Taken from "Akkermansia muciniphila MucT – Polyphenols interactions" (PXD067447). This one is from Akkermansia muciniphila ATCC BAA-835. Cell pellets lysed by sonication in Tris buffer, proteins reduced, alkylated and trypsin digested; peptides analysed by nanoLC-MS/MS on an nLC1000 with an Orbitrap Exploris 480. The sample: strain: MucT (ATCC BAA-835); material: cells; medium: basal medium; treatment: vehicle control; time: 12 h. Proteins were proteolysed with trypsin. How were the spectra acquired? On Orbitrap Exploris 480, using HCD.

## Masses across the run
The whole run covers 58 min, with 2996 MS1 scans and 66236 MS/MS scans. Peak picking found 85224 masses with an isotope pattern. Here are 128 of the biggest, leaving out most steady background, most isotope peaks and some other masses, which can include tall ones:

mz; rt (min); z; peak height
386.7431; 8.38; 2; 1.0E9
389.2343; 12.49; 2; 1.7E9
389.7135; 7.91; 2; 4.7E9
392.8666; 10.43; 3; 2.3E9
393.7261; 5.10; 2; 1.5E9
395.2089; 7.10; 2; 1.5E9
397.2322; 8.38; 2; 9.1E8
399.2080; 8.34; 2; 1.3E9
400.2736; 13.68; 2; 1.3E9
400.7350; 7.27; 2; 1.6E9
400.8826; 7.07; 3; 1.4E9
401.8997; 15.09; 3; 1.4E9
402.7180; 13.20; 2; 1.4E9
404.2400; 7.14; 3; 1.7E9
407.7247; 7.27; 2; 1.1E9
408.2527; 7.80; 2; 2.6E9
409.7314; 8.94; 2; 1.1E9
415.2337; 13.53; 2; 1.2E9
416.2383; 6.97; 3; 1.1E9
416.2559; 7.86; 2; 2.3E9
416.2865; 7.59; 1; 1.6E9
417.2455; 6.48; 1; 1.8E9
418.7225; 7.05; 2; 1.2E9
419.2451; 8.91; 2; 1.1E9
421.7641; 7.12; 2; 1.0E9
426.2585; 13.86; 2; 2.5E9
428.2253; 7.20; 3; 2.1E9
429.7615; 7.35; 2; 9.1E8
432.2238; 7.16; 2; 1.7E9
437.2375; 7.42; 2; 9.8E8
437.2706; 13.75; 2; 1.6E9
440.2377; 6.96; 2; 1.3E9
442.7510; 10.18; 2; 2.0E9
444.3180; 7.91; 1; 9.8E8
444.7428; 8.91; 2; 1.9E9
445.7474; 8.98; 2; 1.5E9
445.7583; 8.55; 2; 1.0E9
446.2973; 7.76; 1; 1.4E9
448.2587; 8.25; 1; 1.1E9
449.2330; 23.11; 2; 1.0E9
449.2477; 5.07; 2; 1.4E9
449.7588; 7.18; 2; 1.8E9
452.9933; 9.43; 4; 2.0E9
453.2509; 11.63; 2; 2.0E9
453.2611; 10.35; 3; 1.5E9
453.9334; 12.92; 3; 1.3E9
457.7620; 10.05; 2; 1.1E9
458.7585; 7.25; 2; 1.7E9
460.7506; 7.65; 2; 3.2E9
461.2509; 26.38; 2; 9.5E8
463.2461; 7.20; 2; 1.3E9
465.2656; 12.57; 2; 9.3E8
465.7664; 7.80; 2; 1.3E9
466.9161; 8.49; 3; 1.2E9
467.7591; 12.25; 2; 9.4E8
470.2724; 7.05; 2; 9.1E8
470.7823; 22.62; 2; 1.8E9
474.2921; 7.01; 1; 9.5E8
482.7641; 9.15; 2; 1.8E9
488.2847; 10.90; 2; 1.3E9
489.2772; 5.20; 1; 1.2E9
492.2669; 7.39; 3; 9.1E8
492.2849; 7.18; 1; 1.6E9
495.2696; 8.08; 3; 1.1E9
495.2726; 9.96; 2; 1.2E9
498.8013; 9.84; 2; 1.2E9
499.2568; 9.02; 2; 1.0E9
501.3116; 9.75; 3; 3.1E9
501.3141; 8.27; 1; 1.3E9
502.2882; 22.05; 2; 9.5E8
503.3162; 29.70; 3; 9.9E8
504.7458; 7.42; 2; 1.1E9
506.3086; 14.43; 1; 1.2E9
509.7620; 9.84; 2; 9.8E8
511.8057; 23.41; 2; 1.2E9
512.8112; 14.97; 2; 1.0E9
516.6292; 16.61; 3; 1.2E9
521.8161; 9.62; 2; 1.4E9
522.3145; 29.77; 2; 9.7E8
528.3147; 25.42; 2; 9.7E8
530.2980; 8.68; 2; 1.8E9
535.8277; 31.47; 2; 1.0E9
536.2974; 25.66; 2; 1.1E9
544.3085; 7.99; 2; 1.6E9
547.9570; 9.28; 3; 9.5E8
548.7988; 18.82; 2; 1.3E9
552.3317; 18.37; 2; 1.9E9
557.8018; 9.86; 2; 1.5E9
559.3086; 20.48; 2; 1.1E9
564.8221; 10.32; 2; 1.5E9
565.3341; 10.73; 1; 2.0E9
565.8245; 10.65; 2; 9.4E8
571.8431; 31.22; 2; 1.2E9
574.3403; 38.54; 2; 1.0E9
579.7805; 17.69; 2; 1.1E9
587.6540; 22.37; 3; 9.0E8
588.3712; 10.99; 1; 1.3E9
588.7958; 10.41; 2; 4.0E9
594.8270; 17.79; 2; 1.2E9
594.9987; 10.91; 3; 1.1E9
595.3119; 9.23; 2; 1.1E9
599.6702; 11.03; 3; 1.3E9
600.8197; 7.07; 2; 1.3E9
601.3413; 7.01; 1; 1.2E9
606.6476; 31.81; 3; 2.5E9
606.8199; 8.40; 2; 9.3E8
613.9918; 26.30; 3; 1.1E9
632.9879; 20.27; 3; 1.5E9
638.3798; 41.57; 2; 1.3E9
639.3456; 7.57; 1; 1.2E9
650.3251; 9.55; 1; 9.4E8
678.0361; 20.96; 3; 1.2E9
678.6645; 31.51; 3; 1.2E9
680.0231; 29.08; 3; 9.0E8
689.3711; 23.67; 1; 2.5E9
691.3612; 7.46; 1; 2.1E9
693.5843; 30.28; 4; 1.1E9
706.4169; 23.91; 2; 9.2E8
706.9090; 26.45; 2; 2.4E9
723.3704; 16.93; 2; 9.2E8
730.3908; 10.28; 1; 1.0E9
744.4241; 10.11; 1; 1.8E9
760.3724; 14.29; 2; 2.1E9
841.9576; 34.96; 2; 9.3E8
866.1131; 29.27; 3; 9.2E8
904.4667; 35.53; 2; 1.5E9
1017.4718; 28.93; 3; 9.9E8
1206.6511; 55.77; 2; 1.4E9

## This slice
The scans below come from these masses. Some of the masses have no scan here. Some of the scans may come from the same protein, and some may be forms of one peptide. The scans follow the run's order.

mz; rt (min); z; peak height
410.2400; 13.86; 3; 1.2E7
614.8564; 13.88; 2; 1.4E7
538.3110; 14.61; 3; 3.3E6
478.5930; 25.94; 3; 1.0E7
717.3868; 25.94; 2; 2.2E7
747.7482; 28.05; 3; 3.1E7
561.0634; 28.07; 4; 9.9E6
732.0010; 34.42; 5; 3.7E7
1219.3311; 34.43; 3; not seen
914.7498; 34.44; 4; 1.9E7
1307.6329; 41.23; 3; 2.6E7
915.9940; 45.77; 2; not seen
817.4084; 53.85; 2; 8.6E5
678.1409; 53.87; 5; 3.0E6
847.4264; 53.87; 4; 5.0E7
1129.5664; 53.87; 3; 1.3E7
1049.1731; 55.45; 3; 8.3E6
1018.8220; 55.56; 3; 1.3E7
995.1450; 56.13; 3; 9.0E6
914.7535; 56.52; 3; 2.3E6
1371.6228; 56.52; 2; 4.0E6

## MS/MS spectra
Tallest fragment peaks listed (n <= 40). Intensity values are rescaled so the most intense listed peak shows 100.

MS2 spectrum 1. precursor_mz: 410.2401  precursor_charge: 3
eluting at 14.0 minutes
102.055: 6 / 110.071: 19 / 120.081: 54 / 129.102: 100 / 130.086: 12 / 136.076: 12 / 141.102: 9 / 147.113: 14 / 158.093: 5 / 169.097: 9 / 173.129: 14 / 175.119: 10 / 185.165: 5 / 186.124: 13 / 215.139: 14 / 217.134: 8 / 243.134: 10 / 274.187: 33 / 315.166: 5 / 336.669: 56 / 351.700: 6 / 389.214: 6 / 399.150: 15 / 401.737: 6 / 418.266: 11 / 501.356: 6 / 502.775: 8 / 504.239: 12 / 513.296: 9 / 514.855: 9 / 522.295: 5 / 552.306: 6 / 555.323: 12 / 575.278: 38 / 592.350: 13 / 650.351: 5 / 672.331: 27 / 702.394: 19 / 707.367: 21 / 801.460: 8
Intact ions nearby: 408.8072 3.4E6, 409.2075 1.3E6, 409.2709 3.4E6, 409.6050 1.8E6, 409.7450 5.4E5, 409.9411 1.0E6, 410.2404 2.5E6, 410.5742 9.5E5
Proposed peptides:
1) GKELVFHATVK, probability 0.99
Protein: Trigger factor (tig, B2UQZ3)
Labelled peaks: 147.113 (y1), 418.266 (y4), 555.323 (y5), 702.394 (y6), 351.700 (y6²⁺), 801.460 (y7), 522.295 (y9²⁺), 186.124 (b2), 315.166 (b3), 129.102 (y1-H2O), 130.086 (y1-NH3), 513.296 (y9-H2O²⁺), 169.097 (b2-NH3), 102.055 (Imm-E), 110.071 (Imm-H), 120.081 (Imm-F)
Another precursor seems to contribute: FPADDVR, 2+, precursor 410.21. Ions: 175.119 (y1), 274.187 (y2), 389.214 (y3), 504.239 (y4), 575.278 (y5), 672.331 (y6)

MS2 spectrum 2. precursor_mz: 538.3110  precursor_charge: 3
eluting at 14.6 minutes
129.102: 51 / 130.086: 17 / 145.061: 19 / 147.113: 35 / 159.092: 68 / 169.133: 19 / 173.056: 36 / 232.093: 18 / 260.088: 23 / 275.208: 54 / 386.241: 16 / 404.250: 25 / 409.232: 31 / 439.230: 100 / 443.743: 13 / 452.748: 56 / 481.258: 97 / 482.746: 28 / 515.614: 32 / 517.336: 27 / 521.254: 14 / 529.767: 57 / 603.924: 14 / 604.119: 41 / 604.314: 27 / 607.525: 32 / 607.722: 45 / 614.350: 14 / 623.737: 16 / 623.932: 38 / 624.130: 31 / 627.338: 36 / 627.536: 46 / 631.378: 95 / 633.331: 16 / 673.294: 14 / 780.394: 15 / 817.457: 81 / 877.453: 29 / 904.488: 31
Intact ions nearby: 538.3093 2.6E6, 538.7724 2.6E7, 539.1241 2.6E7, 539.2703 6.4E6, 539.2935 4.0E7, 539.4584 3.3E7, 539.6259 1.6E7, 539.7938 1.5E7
Proposed peptides:
1) GKELVFHATVKEVR, probability 0.60
Protein: Trigger factor (tig, B2UQZ3), if the peptide is right
Labelled peaks: -
Another precursor seems to contribute: DGSWNIEKK, 2+, precursor 538.77. Ions: 147.113 (y1), 173.056 (b2), 260.088 (b3), 275.208 (y2), 404.250 (y3), 517.336 (y4), 631.378 (y5), 673.294 (b6), 817.457 (y6), 904.488 (y7)

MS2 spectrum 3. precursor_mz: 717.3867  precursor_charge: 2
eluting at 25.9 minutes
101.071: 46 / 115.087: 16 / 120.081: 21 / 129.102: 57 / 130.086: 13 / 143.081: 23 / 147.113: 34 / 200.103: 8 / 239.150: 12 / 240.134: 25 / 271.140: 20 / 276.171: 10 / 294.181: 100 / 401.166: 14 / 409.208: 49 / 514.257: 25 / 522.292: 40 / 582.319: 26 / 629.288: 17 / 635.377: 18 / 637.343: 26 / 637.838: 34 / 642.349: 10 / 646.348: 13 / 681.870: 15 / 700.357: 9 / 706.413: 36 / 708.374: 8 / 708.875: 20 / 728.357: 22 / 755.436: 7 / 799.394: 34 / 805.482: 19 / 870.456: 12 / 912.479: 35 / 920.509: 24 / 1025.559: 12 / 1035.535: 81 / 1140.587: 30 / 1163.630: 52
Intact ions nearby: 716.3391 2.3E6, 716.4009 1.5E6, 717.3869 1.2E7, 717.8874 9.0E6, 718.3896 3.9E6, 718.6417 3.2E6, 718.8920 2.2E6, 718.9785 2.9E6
Proposed peptides:
1) AAQKDDVAIIDFK, probability 0.99
Protein: Trigger factor (tig, B2UQZ3)
Labelled peaks: 147.113 (y1), 294.181 (y2), 409.208 (y3), 522.292 (y4), 635.377 (y5), 706.413 (y6), 805.482 (y7), 920.509 (y8), 1035.535 (y9), 1163.630 (y10), 582.319 (y10²⁺), 646.348 (y11²⁺), 681.870 (y12²⁺), 143.081 (b2), 271.140 (b3), 514.257 (b5), 629.288 (b6), 728.357 (b7), 799.394 (b8), 912.479 (b9), 1025.559 (b10), 1140.587 (b11), 129.102 (y1-H2O), 130.086 (y1-NH3), 276.171 (y2-H2O), 637.343 (y11-H2O²⁺), 637.838 (y11-NH3²⁺), 115.087 (a2), 700.357 (a7), 708.374 (precursor-H2O²⁺), 708.875 (precursor-NH3²⁺), 200.103 (internal-AQ), 401.166 (internal-DDVA), 101.071 (Imm-Q), 120.081 (Imm-F)

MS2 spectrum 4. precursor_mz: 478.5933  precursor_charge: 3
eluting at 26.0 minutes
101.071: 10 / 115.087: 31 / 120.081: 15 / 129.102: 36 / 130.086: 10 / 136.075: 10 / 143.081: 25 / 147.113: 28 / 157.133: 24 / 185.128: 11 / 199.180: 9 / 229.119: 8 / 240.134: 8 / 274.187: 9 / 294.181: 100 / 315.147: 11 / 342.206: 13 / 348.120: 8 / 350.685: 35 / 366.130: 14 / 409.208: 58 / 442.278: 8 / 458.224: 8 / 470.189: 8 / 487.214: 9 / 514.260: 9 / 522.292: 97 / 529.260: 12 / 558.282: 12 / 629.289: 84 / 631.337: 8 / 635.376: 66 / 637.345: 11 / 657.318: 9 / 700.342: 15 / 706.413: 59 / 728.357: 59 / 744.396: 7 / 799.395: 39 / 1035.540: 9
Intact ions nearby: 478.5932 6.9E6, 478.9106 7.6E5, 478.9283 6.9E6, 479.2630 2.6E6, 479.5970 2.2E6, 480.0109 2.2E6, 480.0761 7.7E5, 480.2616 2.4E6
Same neutral mass as scan 3, in a different charge state and at about the same time. The peaks in common include that scan's b8, y1, y2, y3, y4, y5, y6 and y9.
Proposed peptides:
1) AAQKDDVAIIDFK, probability 0.99
Protein: Trigger factor (tig, B2UQZ3)
Labelled peaks: 147.113 (y1), 294.181 (y2), 409.208 (y3), 522.292 (y4), 635.376 (y5), 706.413 (y6), 1035.540 (y9), 143.081 (b2), 514.260 (b5), 629.289 (b6), 315.147 (b6²⁺), 728.357 (b7), 799.395 (b8), 129.102 (y1-H2O), 130.086 (y1-NH3), 637.345 (y11-H2O²⁺), 115.087 (a2), 157.133 (internal-AI-CO), 185.128 (internal-AI), 229.119 (internal-ID), 458.224 (internal-KDDV), 487.214 (internal-QKDD), 101.071 (Imm-Q), 120.081 (Imm-F)

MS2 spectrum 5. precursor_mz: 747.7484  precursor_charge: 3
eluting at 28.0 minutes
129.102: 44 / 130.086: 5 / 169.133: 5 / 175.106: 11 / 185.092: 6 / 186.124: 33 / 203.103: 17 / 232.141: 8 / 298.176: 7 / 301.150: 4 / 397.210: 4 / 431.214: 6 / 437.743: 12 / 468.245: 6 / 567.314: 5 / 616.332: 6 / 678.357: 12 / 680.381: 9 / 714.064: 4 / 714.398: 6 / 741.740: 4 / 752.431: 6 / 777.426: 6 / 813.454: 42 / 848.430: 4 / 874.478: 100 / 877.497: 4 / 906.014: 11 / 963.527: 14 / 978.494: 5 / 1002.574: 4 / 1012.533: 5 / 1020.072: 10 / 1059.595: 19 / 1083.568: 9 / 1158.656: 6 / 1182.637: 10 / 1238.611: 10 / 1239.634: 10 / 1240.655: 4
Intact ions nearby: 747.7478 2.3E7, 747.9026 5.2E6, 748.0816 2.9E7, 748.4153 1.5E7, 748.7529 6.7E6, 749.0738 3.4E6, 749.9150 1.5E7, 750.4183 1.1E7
Proposed peptides:
1) TTLDGKPVAEAVGKPVGFLEGR, probability 0.99
Protein: Trigger factor (tig, B2UQZ3)
Labelled peaks: 232.141 (y2), 678.357 (y6), 777.426 (y7), 874.478 (y8), 437.743 (y8²⁺), 1002.574 (y9), 1059.595 (y10), 1158.656 (y11), 813.454 (y16²⁺), 877.497 (y17²⁺), 906.014 (y18²⁺), 963.527 (y19²⁺), 1020.072 (y20²⁺), 680.381 (y20³⁺), 714.064 (y21³⁺), 203.103 (b2), 431.214 (b4), 616.332 (b6), 1012.533 (b10), 1083.568 (b11), 1182.637 (b12), 185.092 (b2-H2O), 298.176 (b3-H2O), 175.106 (a2), 741.740 (precursor-H2O³⁺), 186.124 (internal-GK), 301.150 (internal-DGK), 397.210 (internal-PVAE), 468.245 (internal-PVAEA), 567.314 (internal-PVAEAV), 714.398 (y21³⁺ iso1)

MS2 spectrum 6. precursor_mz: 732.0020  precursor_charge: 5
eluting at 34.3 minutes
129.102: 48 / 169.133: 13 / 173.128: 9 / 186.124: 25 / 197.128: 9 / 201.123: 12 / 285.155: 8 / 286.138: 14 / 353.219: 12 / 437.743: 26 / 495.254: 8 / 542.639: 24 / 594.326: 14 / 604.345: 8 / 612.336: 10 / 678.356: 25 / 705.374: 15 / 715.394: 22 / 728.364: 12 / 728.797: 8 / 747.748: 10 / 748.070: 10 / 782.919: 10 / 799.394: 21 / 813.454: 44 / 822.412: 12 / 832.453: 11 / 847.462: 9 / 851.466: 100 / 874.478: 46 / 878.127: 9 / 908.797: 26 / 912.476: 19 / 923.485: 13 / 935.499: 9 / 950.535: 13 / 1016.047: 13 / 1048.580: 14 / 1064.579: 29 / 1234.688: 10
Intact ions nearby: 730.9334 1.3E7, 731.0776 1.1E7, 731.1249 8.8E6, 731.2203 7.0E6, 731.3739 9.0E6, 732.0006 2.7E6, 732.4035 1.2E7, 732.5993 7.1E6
Against scan 5, this peptide measures about 1414.75 Da heavier. The peaks in common include that scan's y6, y8, y8²⁺ and y16²⁺.
Proposed peptides:
1) AAQKDDVAIIDFKTTLDGKPVAEAVGKPVGFLEGR, probability 0.90
Protein: Trigger factor (tig, B2UQZ3)
Labelled peaks: 678.356 (y6), 874.478 (y8), 437.743 (y8²⁺), 715.394 (y14²⁺), 813.454 (y16²⁺), 542.639 (y16³⁺), 604.345 (y18³⁺), 747.748 (y22³⁺), 728.364 (b7), 799.394 (b8), 912.476 (b9), 923.485 (b17²⁺), 1016.047 (b19²⁺), 169.133 (internal-PV-CO), 186.124 (internal-GK), 197.128 (internal-PV), 286.138 (internal-DVA)

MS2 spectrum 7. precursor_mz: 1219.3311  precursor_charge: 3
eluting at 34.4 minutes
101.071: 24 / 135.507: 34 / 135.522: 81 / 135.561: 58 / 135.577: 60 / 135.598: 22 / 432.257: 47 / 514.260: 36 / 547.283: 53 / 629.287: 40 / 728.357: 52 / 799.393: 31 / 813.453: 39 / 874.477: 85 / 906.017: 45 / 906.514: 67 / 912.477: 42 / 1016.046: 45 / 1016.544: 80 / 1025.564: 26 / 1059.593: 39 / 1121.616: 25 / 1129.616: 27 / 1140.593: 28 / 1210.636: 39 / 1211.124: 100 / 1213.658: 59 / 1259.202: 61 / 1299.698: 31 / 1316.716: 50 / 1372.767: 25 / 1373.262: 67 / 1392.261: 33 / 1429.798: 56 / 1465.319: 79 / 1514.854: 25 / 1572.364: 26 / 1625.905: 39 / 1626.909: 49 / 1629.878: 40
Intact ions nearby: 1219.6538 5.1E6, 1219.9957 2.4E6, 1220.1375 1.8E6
Same neutral mass as scan 6, in a different charge state and at about the same time. Recurring here: that scan's b7, b8, b9, b19²⁺, y8 and y16²⁺.
Proposed peptides:
1) AAQKDDVAIIDFKTTLDGKPVAEAVGKPVGFLEGR, probability 0.90
Protein: Trigger factor (tig, B2UQZ3)
Labelled peaks: 874.477 (y8), 1059.593 (y10), 1429.798 (y14), 1625.905 (y16), 813.453 (y16²⁺), 906.017 (y18²⁺), 1372.767 (y26²⁺), 514.260 (b5), 629.287 (b6), 728.357 (b7), 799.393 (b8), 912.477 (b9), 1025.564 (b10), 1140.593 (b11), 1016.046 (b19²⁺), 1213.658 (precursor-NH3³⁺), 101.071 (Imm-Q), 906.514 (y18²⁺ iso1), 1016.544 (b19²⁺ iso1), 1373.262 (y26²⁺ iso1), 1626.909 (y16 iso1)

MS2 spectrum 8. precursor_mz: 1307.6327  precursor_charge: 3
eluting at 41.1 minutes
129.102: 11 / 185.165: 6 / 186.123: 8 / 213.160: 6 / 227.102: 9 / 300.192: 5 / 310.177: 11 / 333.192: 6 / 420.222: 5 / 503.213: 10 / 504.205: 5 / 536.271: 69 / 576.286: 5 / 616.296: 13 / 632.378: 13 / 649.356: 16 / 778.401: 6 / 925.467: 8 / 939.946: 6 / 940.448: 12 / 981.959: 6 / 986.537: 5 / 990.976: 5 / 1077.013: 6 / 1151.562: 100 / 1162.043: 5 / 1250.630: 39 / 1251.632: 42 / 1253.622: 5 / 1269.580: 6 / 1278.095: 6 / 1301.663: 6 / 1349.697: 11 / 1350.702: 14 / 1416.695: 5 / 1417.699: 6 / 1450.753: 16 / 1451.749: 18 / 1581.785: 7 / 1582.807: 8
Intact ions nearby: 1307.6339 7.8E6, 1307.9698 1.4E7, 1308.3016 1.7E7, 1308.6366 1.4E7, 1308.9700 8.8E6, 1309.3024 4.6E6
Proposed peptides:
1) VLSFGKPEQSLDDQGNYTATSTMTVVPEFELPEYK, probability 0.99
Protein: Trigger factor (tig, B2UQZ3)
Labelled peaks: 310.177 (y2), 536.271 (y4), 649.356 (y5), 778.401 (y6), 925.467 (y7), 1151.562 (y9), 576.286 (y9²⁺), 1250.630 (y10), 1349.697 (y11), 1450.753 (y12), 1581.785 (y13), 213.160 (b2), 300.192 (b3), 632.378 (b6), 986.537 (b9), 1301.663 (b12), 1416.695 (b13), 939.946 (b17²⁺), 129.102 (y1-H2O), 981.959 (b18-NH3²⁺), 1162.043 (b22-NH3²⁺), 1278.095 (b24-NH3²⁺), 185.165 (a2), 186.123 (internal-GK), 227.102 (internal-PE), 333.192 (internal-FGK), 420.222 (internal-SFGK), 503.213 (internal-PEFE), 616.296 (internal-PEFEL), 940.448 (b17²⁺ iso1), 1251.632 (y10 iso1), 1350.702 (y11 iso1), 1417.699 (b13 iso1), 1451.749 (y12 iso1)

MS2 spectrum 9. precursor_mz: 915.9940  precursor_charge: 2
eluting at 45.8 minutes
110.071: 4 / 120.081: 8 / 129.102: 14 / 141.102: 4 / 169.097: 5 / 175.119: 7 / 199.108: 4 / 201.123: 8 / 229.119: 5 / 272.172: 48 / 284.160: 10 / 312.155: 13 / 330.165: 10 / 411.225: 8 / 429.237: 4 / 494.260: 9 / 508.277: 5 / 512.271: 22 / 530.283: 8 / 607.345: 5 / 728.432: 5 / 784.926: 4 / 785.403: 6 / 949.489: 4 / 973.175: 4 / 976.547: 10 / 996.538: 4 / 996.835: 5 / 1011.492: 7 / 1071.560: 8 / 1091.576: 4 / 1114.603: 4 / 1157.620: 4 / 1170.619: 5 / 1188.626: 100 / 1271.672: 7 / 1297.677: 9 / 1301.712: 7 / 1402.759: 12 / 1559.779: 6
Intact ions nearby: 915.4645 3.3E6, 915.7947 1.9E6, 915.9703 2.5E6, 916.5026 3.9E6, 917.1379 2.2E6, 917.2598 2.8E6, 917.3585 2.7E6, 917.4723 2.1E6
Proposed peptides:
1) DITVTIPDTFPITELR, probability 0.99
Protein: Trigger factor (tig, B2UQZ3)
Labelled peaks: 175.119 (y1), 728.432 (y6), 976.547 (y8), 1091.576 (y9), 1188.626 (y10), 1301.712 (y11), 1402.759 (y12), 229.119 (b2), 330.165 (b3), 429.237 (b4), 530.283 (b5), 1170.619 (y10-H2O), 312.155 (b3-H2O), 411.225 (b4-H2O), 512.271 (b5-H2O), 201.123 (a2), 120.081 (Imm-F)

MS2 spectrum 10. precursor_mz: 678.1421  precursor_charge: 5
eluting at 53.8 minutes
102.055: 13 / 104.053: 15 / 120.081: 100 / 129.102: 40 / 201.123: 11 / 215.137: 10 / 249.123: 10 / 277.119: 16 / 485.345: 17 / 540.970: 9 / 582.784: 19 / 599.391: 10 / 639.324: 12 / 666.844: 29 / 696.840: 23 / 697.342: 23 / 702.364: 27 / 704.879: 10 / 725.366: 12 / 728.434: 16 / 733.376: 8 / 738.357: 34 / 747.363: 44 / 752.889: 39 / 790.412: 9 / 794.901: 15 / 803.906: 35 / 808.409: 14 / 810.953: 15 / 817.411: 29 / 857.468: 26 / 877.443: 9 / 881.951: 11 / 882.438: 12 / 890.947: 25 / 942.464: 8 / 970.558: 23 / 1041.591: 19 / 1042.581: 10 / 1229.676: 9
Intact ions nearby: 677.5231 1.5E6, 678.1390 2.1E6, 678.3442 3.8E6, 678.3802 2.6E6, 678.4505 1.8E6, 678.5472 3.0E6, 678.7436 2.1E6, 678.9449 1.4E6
Proposed peptides:
1) FKKEMEEELLDTLFETACSTALEENPKLK, probability 0.99
Protein: Trigger factor (tig, B2UQZ3)
Labelled peaks: 485.345 (y4), 599.391 (y5), 728.434 (y6), 857.468 (y7), 970.558 (y8), 1041.591 (y9), 1229.676 (y11), 666.844 (y12²⁺), 702.364 (y13²⁺), 752.889 (y14²⁺), 817.411 (y15²⁺), 890.947 (y16²⁺), 582.784 (b9²⁺), 639.324 (b10²⁺), 696.840 (b11²⁺), 747.363 (b12²⁺), 803.906 (b13²⁺), 877.443 (b14²⁺), 129.102 (y1-H2O), 808.409 (y15-H2O²⁺), 882.438 (y16-NH3²⁺), 738.357 (b12-H2O²⁺), 794.901 (b13-H2O²⁺), 215.137 (internal-TL), 249.123 (internal-FE-CO), 277.119 (internal-FE), 102.055 (Imm-E), 104.053 (Imm-M), 120.081 (Imm-F), 697.342 (b11²⁺ iso1)

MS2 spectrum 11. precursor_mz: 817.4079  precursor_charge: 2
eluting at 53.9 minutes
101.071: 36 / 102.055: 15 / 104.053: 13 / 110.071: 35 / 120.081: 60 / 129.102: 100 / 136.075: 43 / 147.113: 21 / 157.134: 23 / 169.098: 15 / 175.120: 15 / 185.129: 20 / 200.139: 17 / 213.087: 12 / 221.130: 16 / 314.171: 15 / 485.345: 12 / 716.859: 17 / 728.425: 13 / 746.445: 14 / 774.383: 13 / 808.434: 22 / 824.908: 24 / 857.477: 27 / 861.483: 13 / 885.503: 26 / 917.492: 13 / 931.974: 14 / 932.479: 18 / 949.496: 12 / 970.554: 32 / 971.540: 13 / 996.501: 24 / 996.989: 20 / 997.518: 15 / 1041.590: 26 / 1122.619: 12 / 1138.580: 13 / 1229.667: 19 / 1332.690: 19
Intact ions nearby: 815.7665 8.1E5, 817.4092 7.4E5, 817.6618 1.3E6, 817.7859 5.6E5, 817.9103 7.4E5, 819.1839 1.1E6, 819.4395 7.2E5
Against scan 10, this peptide measures about 1752.87 Da lighter. The two peak together, so the shorter may have broken off the longer in the ion source. Recurring here: scan 10's y4, y6, y7, y8, y9 and y11.
Proposed peptides:
1) ETACSTALEENPKLK, probability 0.99
Protein: Trigger factor (tig, B2UQZ3)
Labelled peaks: 147.113 (y1), 485.345 (y4), 728.425 (y6), 857.477 (y7), 970.554 (y8), 1041.590 (y9), 1229.667 (y11), 1332.690 (y12), 129.102 (y1-H2O), 213.087 (b2-H2O), 102.055 (a1), 314.171 (internal-ALE)

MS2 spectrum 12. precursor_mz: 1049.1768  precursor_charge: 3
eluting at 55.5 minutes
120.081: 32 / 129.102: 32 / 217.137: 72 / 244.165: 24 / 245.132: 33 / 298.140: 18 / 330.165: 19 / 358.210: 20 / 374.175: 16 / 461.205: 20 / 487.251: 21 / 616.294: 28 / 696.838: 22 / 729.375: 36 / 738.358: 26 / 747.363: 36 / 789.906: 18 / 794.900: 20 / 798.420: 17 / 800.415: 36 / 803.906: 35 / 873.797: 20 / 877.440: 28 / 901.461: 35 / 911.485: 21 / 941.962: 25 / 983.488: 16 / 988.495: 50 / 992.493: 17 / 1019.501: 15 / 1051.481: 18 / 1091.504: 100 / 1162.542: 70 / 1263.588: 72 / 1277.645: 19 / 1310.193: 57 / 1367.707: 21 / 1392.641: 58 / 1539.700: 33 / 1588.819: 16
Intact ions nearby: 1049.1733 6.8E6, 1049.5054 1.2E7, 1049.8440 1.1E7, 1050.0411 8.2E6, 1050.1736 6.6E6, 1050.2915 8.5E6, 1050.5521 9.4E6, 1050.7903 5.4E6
Against scan 10, the neutral mass is about 241.17 Da lighter. Shared peaks include scan 10's b11²⁺, b12²⁺, b13²⁺ and b14²⁺. Shifted by that mass: scan 10's y7 to 616.294 (y5 here), y8 to 729.375 (y6 here), y9 to 800.415 (y7 here), y11 to 988.495 (y9 here).
Proposed peptides:
1) FKKEMEEELLDTLFETACSTALEENPK, probability 0.99
Protein: Trigger factor (tig, B2UQZ3)
Labelled peaks: 244.165 (y2), 358.210 (y3), 487.251 (y4), 616.294 (y5), 729.375 (y6), 800.415 (y7), 901.461 (y8), 988.495 (y9), 1091.504 (y10), 1162.542 (y11), 1263.588 (y12), 1392.641 (y13), 1539.700 (y14), 1051.481 (b8), 1277.645 (b10), 696.838 (b11²⁺), 747.363 (b12²⁺), 803.906 (b13²⁺), 877.440 (b14²⁺), 941.962 (b15²⁺), 992.493 (b16²⁺), 129.102 (y1-H2O), 738.358 (b12-H2O²⁺), 794.900 (b13-H2O²⁺), 983.488 (b16-H2O²⁺), 330.165 (internal-LDT), 120.081 (Imm-F)

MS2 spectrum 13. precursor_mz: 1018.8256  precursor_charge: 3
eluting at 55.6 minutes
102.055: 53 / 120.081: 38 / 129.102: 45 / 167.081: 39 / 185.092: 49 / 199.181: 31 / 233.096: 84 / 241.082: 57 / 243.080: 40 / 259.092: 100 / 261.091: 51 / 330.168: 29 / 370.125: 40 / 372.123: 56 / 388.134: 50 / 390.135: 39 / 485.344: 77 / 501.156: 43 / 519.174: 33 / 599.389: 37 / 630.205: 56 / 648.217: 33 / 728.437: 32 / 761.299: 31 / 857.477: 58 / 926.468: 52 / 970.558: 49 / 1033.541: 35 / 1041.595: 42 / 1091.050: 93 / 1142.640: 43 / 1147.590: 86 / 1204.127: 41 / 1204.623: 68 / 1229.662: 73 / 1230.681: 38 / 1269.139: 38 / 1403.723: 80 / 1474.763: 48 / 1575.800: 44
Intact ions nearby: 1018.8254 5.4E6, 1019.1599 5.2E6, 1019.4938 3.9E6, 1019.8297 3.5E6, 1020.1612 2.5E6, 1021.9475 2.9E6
Against scan 10, the neutral mass is about 332.22 Da lighter. Shared peaks include scan 10's y4, y5, y6, y7, y8, y9 and y11.
Proposed peptides:
1) EMEEELLDTLFETAC[+71.0371]STALEENPKLK, probability 0.90
Protein: Trigger factor (tig, B2UQZ3)
Labelled peaks: 485.344 (y4), 599.389 (y5), 728.437 (y6), 857.477 (y7), 970.558 (y8), 1041.595 (y9), 1142.640 (y10), 1229.662 (y11), 1403.723 (y12), 1474.763 (y13), 1575.800 (y14), 926.468 (y16²⁺), 1033.541 (y18²⁺), 1091.050 (y19²⁺), 1147.590 (y20²⁺), 1204.127 (y21²⁺), 261.091 (b2), 390.135 (b3), 519.174 (b4), 648.217 (b5), 761.299 (b6), 129.102 (y1-H2O), 243.080 (b2-H2O), 372.123 (b3-H2O), 501.156 (b4-H2O), 630.205 (b5-H2O), 102.055 (a1), 233.096 (a2), 241.082 (internal-EE-H2O), 259.092 (internal-EE), 330.168 (internal-LDT), 370.125 (internal-EEE-H2O), 388.134 (internal-EEE), 120.081 (Imm-F), 1204.623 (y21²⁺ iso1)

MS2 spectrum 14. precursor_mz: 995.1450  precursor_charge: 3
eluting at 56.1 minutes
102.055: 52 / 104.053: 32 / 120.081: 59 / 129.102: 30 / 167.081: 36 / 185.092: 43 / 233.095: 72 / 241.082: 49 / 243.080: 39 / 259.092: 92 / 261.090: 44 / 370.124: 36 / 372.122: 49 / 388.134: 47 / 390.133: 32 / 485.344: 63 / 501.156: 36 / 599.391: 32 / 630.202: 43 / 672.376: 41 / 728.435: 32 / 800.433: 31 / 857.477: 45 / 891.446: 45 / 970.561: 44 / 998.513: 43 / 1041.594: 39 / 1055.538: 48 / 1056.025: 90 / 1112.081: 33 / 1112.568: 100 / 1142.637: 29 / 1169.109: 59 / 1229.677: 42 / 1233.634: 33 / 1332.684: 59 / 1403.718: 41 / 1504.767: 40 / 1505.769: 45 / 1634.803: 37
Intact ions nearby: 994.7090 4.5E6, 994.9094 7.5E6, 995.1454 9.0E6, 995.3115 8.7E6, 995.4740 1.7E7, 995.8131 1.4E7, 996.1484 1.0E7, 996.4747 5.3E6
Against scan 13, this peptide measures about 71.04 Da lighter. The peaks in common include that scan's y4, y5, y6, y7, y8, y9, y10 and y11. Moved by the same mass, divided by the ion's charge: scan 13's y12 to 1332.684, y13 to 1403.718, y14 to 1504.767, y19²⁺ to 1055.538.
Proposed peptides:
1) EMEEELLDTLFETACSTALEENPKLK, probability 0.99
Protein: Trigger factor (tig, B2UQZ3)
Labelled peaks: 485.344 (y4), 599.391 (y5), 728.435 (y6), 857.477 (y7), 970.561 (y8), 1041.594 (y9), 1142.637 (y10), 1229.677 (y11), 1332.684 (y12), 1403.718 (y13), 1504.767 (y14), 1055.538 (y19²⁺), 261.090 (b2), 390.133 (b3), 129.102 (y1-H2O), 243.080 (b2-H2O), 372.122 (b3-H2O), 630.202 (b5-H2O), 102.055 (a1), 233.095 (a2), 241.082 (internal-EE-H2O), 259.092 (internal-EE), 370.124 (internal-EEE-H2O), 388.134 (internal-EEE), 104.053 (Imm-M), 120.081 (Imm-F), 1505.769 (y14 iso1)

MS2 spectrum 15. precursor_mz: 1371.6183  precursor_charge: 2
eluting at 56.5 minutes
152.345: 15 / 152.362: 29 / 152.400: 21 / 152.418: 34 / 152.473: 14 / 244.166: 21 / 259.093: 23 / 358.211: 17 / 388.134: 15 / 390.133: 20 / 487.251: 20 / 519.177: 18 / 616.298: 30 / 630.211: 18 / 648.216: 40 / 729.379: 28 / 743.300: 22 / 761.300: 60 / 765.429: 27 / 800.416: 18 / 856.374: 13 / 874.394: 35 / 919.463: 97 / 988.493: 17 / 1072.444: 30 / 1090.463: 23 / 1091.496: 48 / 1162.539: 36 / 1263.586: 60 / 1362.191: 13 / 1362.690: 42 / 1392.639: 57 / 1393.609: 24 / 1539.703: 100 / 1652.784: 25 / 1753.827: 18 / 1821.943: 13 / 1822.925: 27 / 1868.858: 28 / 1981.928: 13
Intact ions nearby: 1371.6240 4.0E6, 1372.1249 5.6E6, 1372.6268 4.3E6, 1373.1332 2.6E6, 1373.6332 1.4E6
Against scan 14, this peptide measures about 241.19 Da lighter. Shared peaks include that scan's b3. Moved by the same mass: scan 14's y6 to 487.251 (y4 here), y7 to 616.298 (y5 here), y8 to 729.379 (y6 here), y9 to 800.416 (y7 here), y11 to 988.493 (y9 here).
Proposed peptides:
1) EMEEELLDTLFETACSTALEENPK, probability 0.99
Protein: Trigger factor (tig, B2UQZ3)
Labelled peaks: 244.166 (y2), 358.211 (y3), 487.251 (y4), 616.298 (y5), 729.379 (y6), 800.416 (y7), 988.493 (y9), 1091.496 (y10), 1162.539 (y11), 1263.586 (y12), 1392.639 (y13), 1539.703 (y14), 1652.784 (y15), 1753.827 (y16), 1868.858 (y17), 1981.928 (y18), 390.133 (b3), 519.177 (b4), 648.216 (b5), 761.300 (b6), 874.394 (b7), 1090.463 (b9), 630.211 (b5-H2O), 743.300 (b6-H2O), 856.374 (b7-H2O), 1072.444 (b9-H2O), 259.093 (internal-EE), 388.134 (internal-EEE)

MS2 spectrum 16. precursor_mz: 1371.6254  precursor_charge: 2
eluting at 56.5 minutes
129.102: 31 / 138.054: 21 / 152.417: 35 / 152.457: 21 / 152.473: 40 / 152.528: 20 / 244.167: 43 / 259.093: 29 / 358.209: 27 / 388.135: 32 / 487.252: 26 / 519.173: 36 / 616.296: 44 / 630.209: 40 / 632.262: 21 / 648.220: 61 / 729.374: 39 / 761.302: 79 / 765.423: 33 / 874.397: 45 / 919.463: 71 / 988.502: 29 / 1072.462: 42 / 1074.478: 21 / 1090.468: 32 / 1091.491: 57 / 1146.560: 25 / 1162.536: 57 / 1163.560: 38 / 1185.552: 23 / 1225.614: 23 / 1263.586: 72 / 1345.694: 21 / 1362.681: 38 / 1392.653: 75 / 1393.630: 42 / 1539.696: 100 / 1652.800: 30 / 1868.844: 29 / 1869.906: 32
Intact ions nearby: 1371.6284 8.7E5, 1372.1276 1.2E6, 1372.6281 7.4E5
Same precursor as scan 15 and at about the same time. Shared peaks include that scan's y9, y10, y11, y12, y13, y14, y15 and y17.
Proposed peptides:
1) EMEEELLDTLFETACSTALEENPK, probability 0.99
Protein: Trigger factor (tig, B2UQZ3)
Labelled peaks: 244.167 (y2), 358.209 (y3), 487.252 (y4), 616.296 (y5), 729.374 (y6), 988.502 (y9), 1091.491 (y10), 1162.536 (y11), 1263.586 (y12), 1392.653 (y13), 1539.696 (y14), 1652.800 (y15), 1868.844 (y17), 519.173 (b4), 648.220 (b5), 761.302 (b6), 874.397 (b7), 1090.468 (b9), 129.102 (y1-H2O), 1074.478 (y10-NH3), 630.209 (b5-H2O), 1072.462 (b9-H2O), 1185.552 (b10-H2O), 259.093 (internal-EE), 388.135 (internal-EEE)

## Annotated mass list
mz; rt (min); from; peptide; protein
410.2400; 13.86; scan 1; GKELVFHATVK; tig
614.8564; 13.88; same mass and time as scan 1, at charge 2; GKELVFHATVK; tig
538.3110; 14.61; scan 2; GKELVFHATVKEVR (uncertain); tig, if the peptide is right
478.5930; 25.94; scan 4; AAQKDDVAIIDFK; tig
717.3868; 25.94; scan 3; AAQKDDVAIIDFK; tig
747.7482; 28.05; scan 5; TTLDGKPVAEAVGKPVGFLEGR; tig
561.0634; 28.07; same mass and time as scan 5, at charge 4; TTLDGKPVAEAVGKPVGFLEGR; tig
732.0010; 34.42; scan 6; AAQKDDVAIIDFKTTLDGKPVAEAVGKPVGFLEGR; tig
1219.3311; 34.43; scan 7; AAQKDDVAIIDFKTTLDGKPVAEAVGKPVGFLEGR; tig
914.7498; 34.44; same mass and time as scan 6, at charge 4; AAQKDDVAIIDFKTTLDGKPVAEAVGKPVGFLEGR; tig
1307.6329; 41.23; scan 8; VLSFGKPEQSLDDQGNYTATSTMTVVPEFELPEYK; tig
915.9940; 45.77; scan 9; DITVTIPDTFPITELR; tig
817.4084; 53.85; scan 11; ETACSTALEENPKLK; tig
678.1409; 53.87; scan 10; FKKEMEEELLDTLFETACSTALEENPKLK; tig
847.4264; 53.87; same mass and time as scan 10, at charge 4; FKKEMEEELLDTLFETACSTALEENPKLK; tig
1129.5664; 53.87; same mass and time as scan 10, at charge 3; FKKEMEEELLDTLFETACSTALEENPKLK; tig
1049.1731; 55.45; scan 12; FKKEMEEELLDTLFETACSTALEENPK; tig
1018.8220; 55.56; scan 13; EMEEELLDTLFETAC[+71.0371]STALEENPKLK; tig
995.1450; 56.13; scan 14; EMEEELLDTLFETACSTALEENPKLK; tig
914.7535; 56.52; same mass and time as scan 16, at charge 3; EMEEELLDTLFETACSTALEENPK; tig
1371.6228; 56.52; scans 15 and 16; EMEEELLDTLFETACSTALEENPK; tig

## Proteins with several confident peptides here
- Scans 1, 3, 4, 5, 6, 7, 8, 9, 10, 11, 12, 13, 14, 15 and 16: 11 peptides of Trigger factor (tig, B2UQZ3). These scans cover residues 58-121, 157-191 and 221-247 of its 436 residues. Scan 2 may belong here too.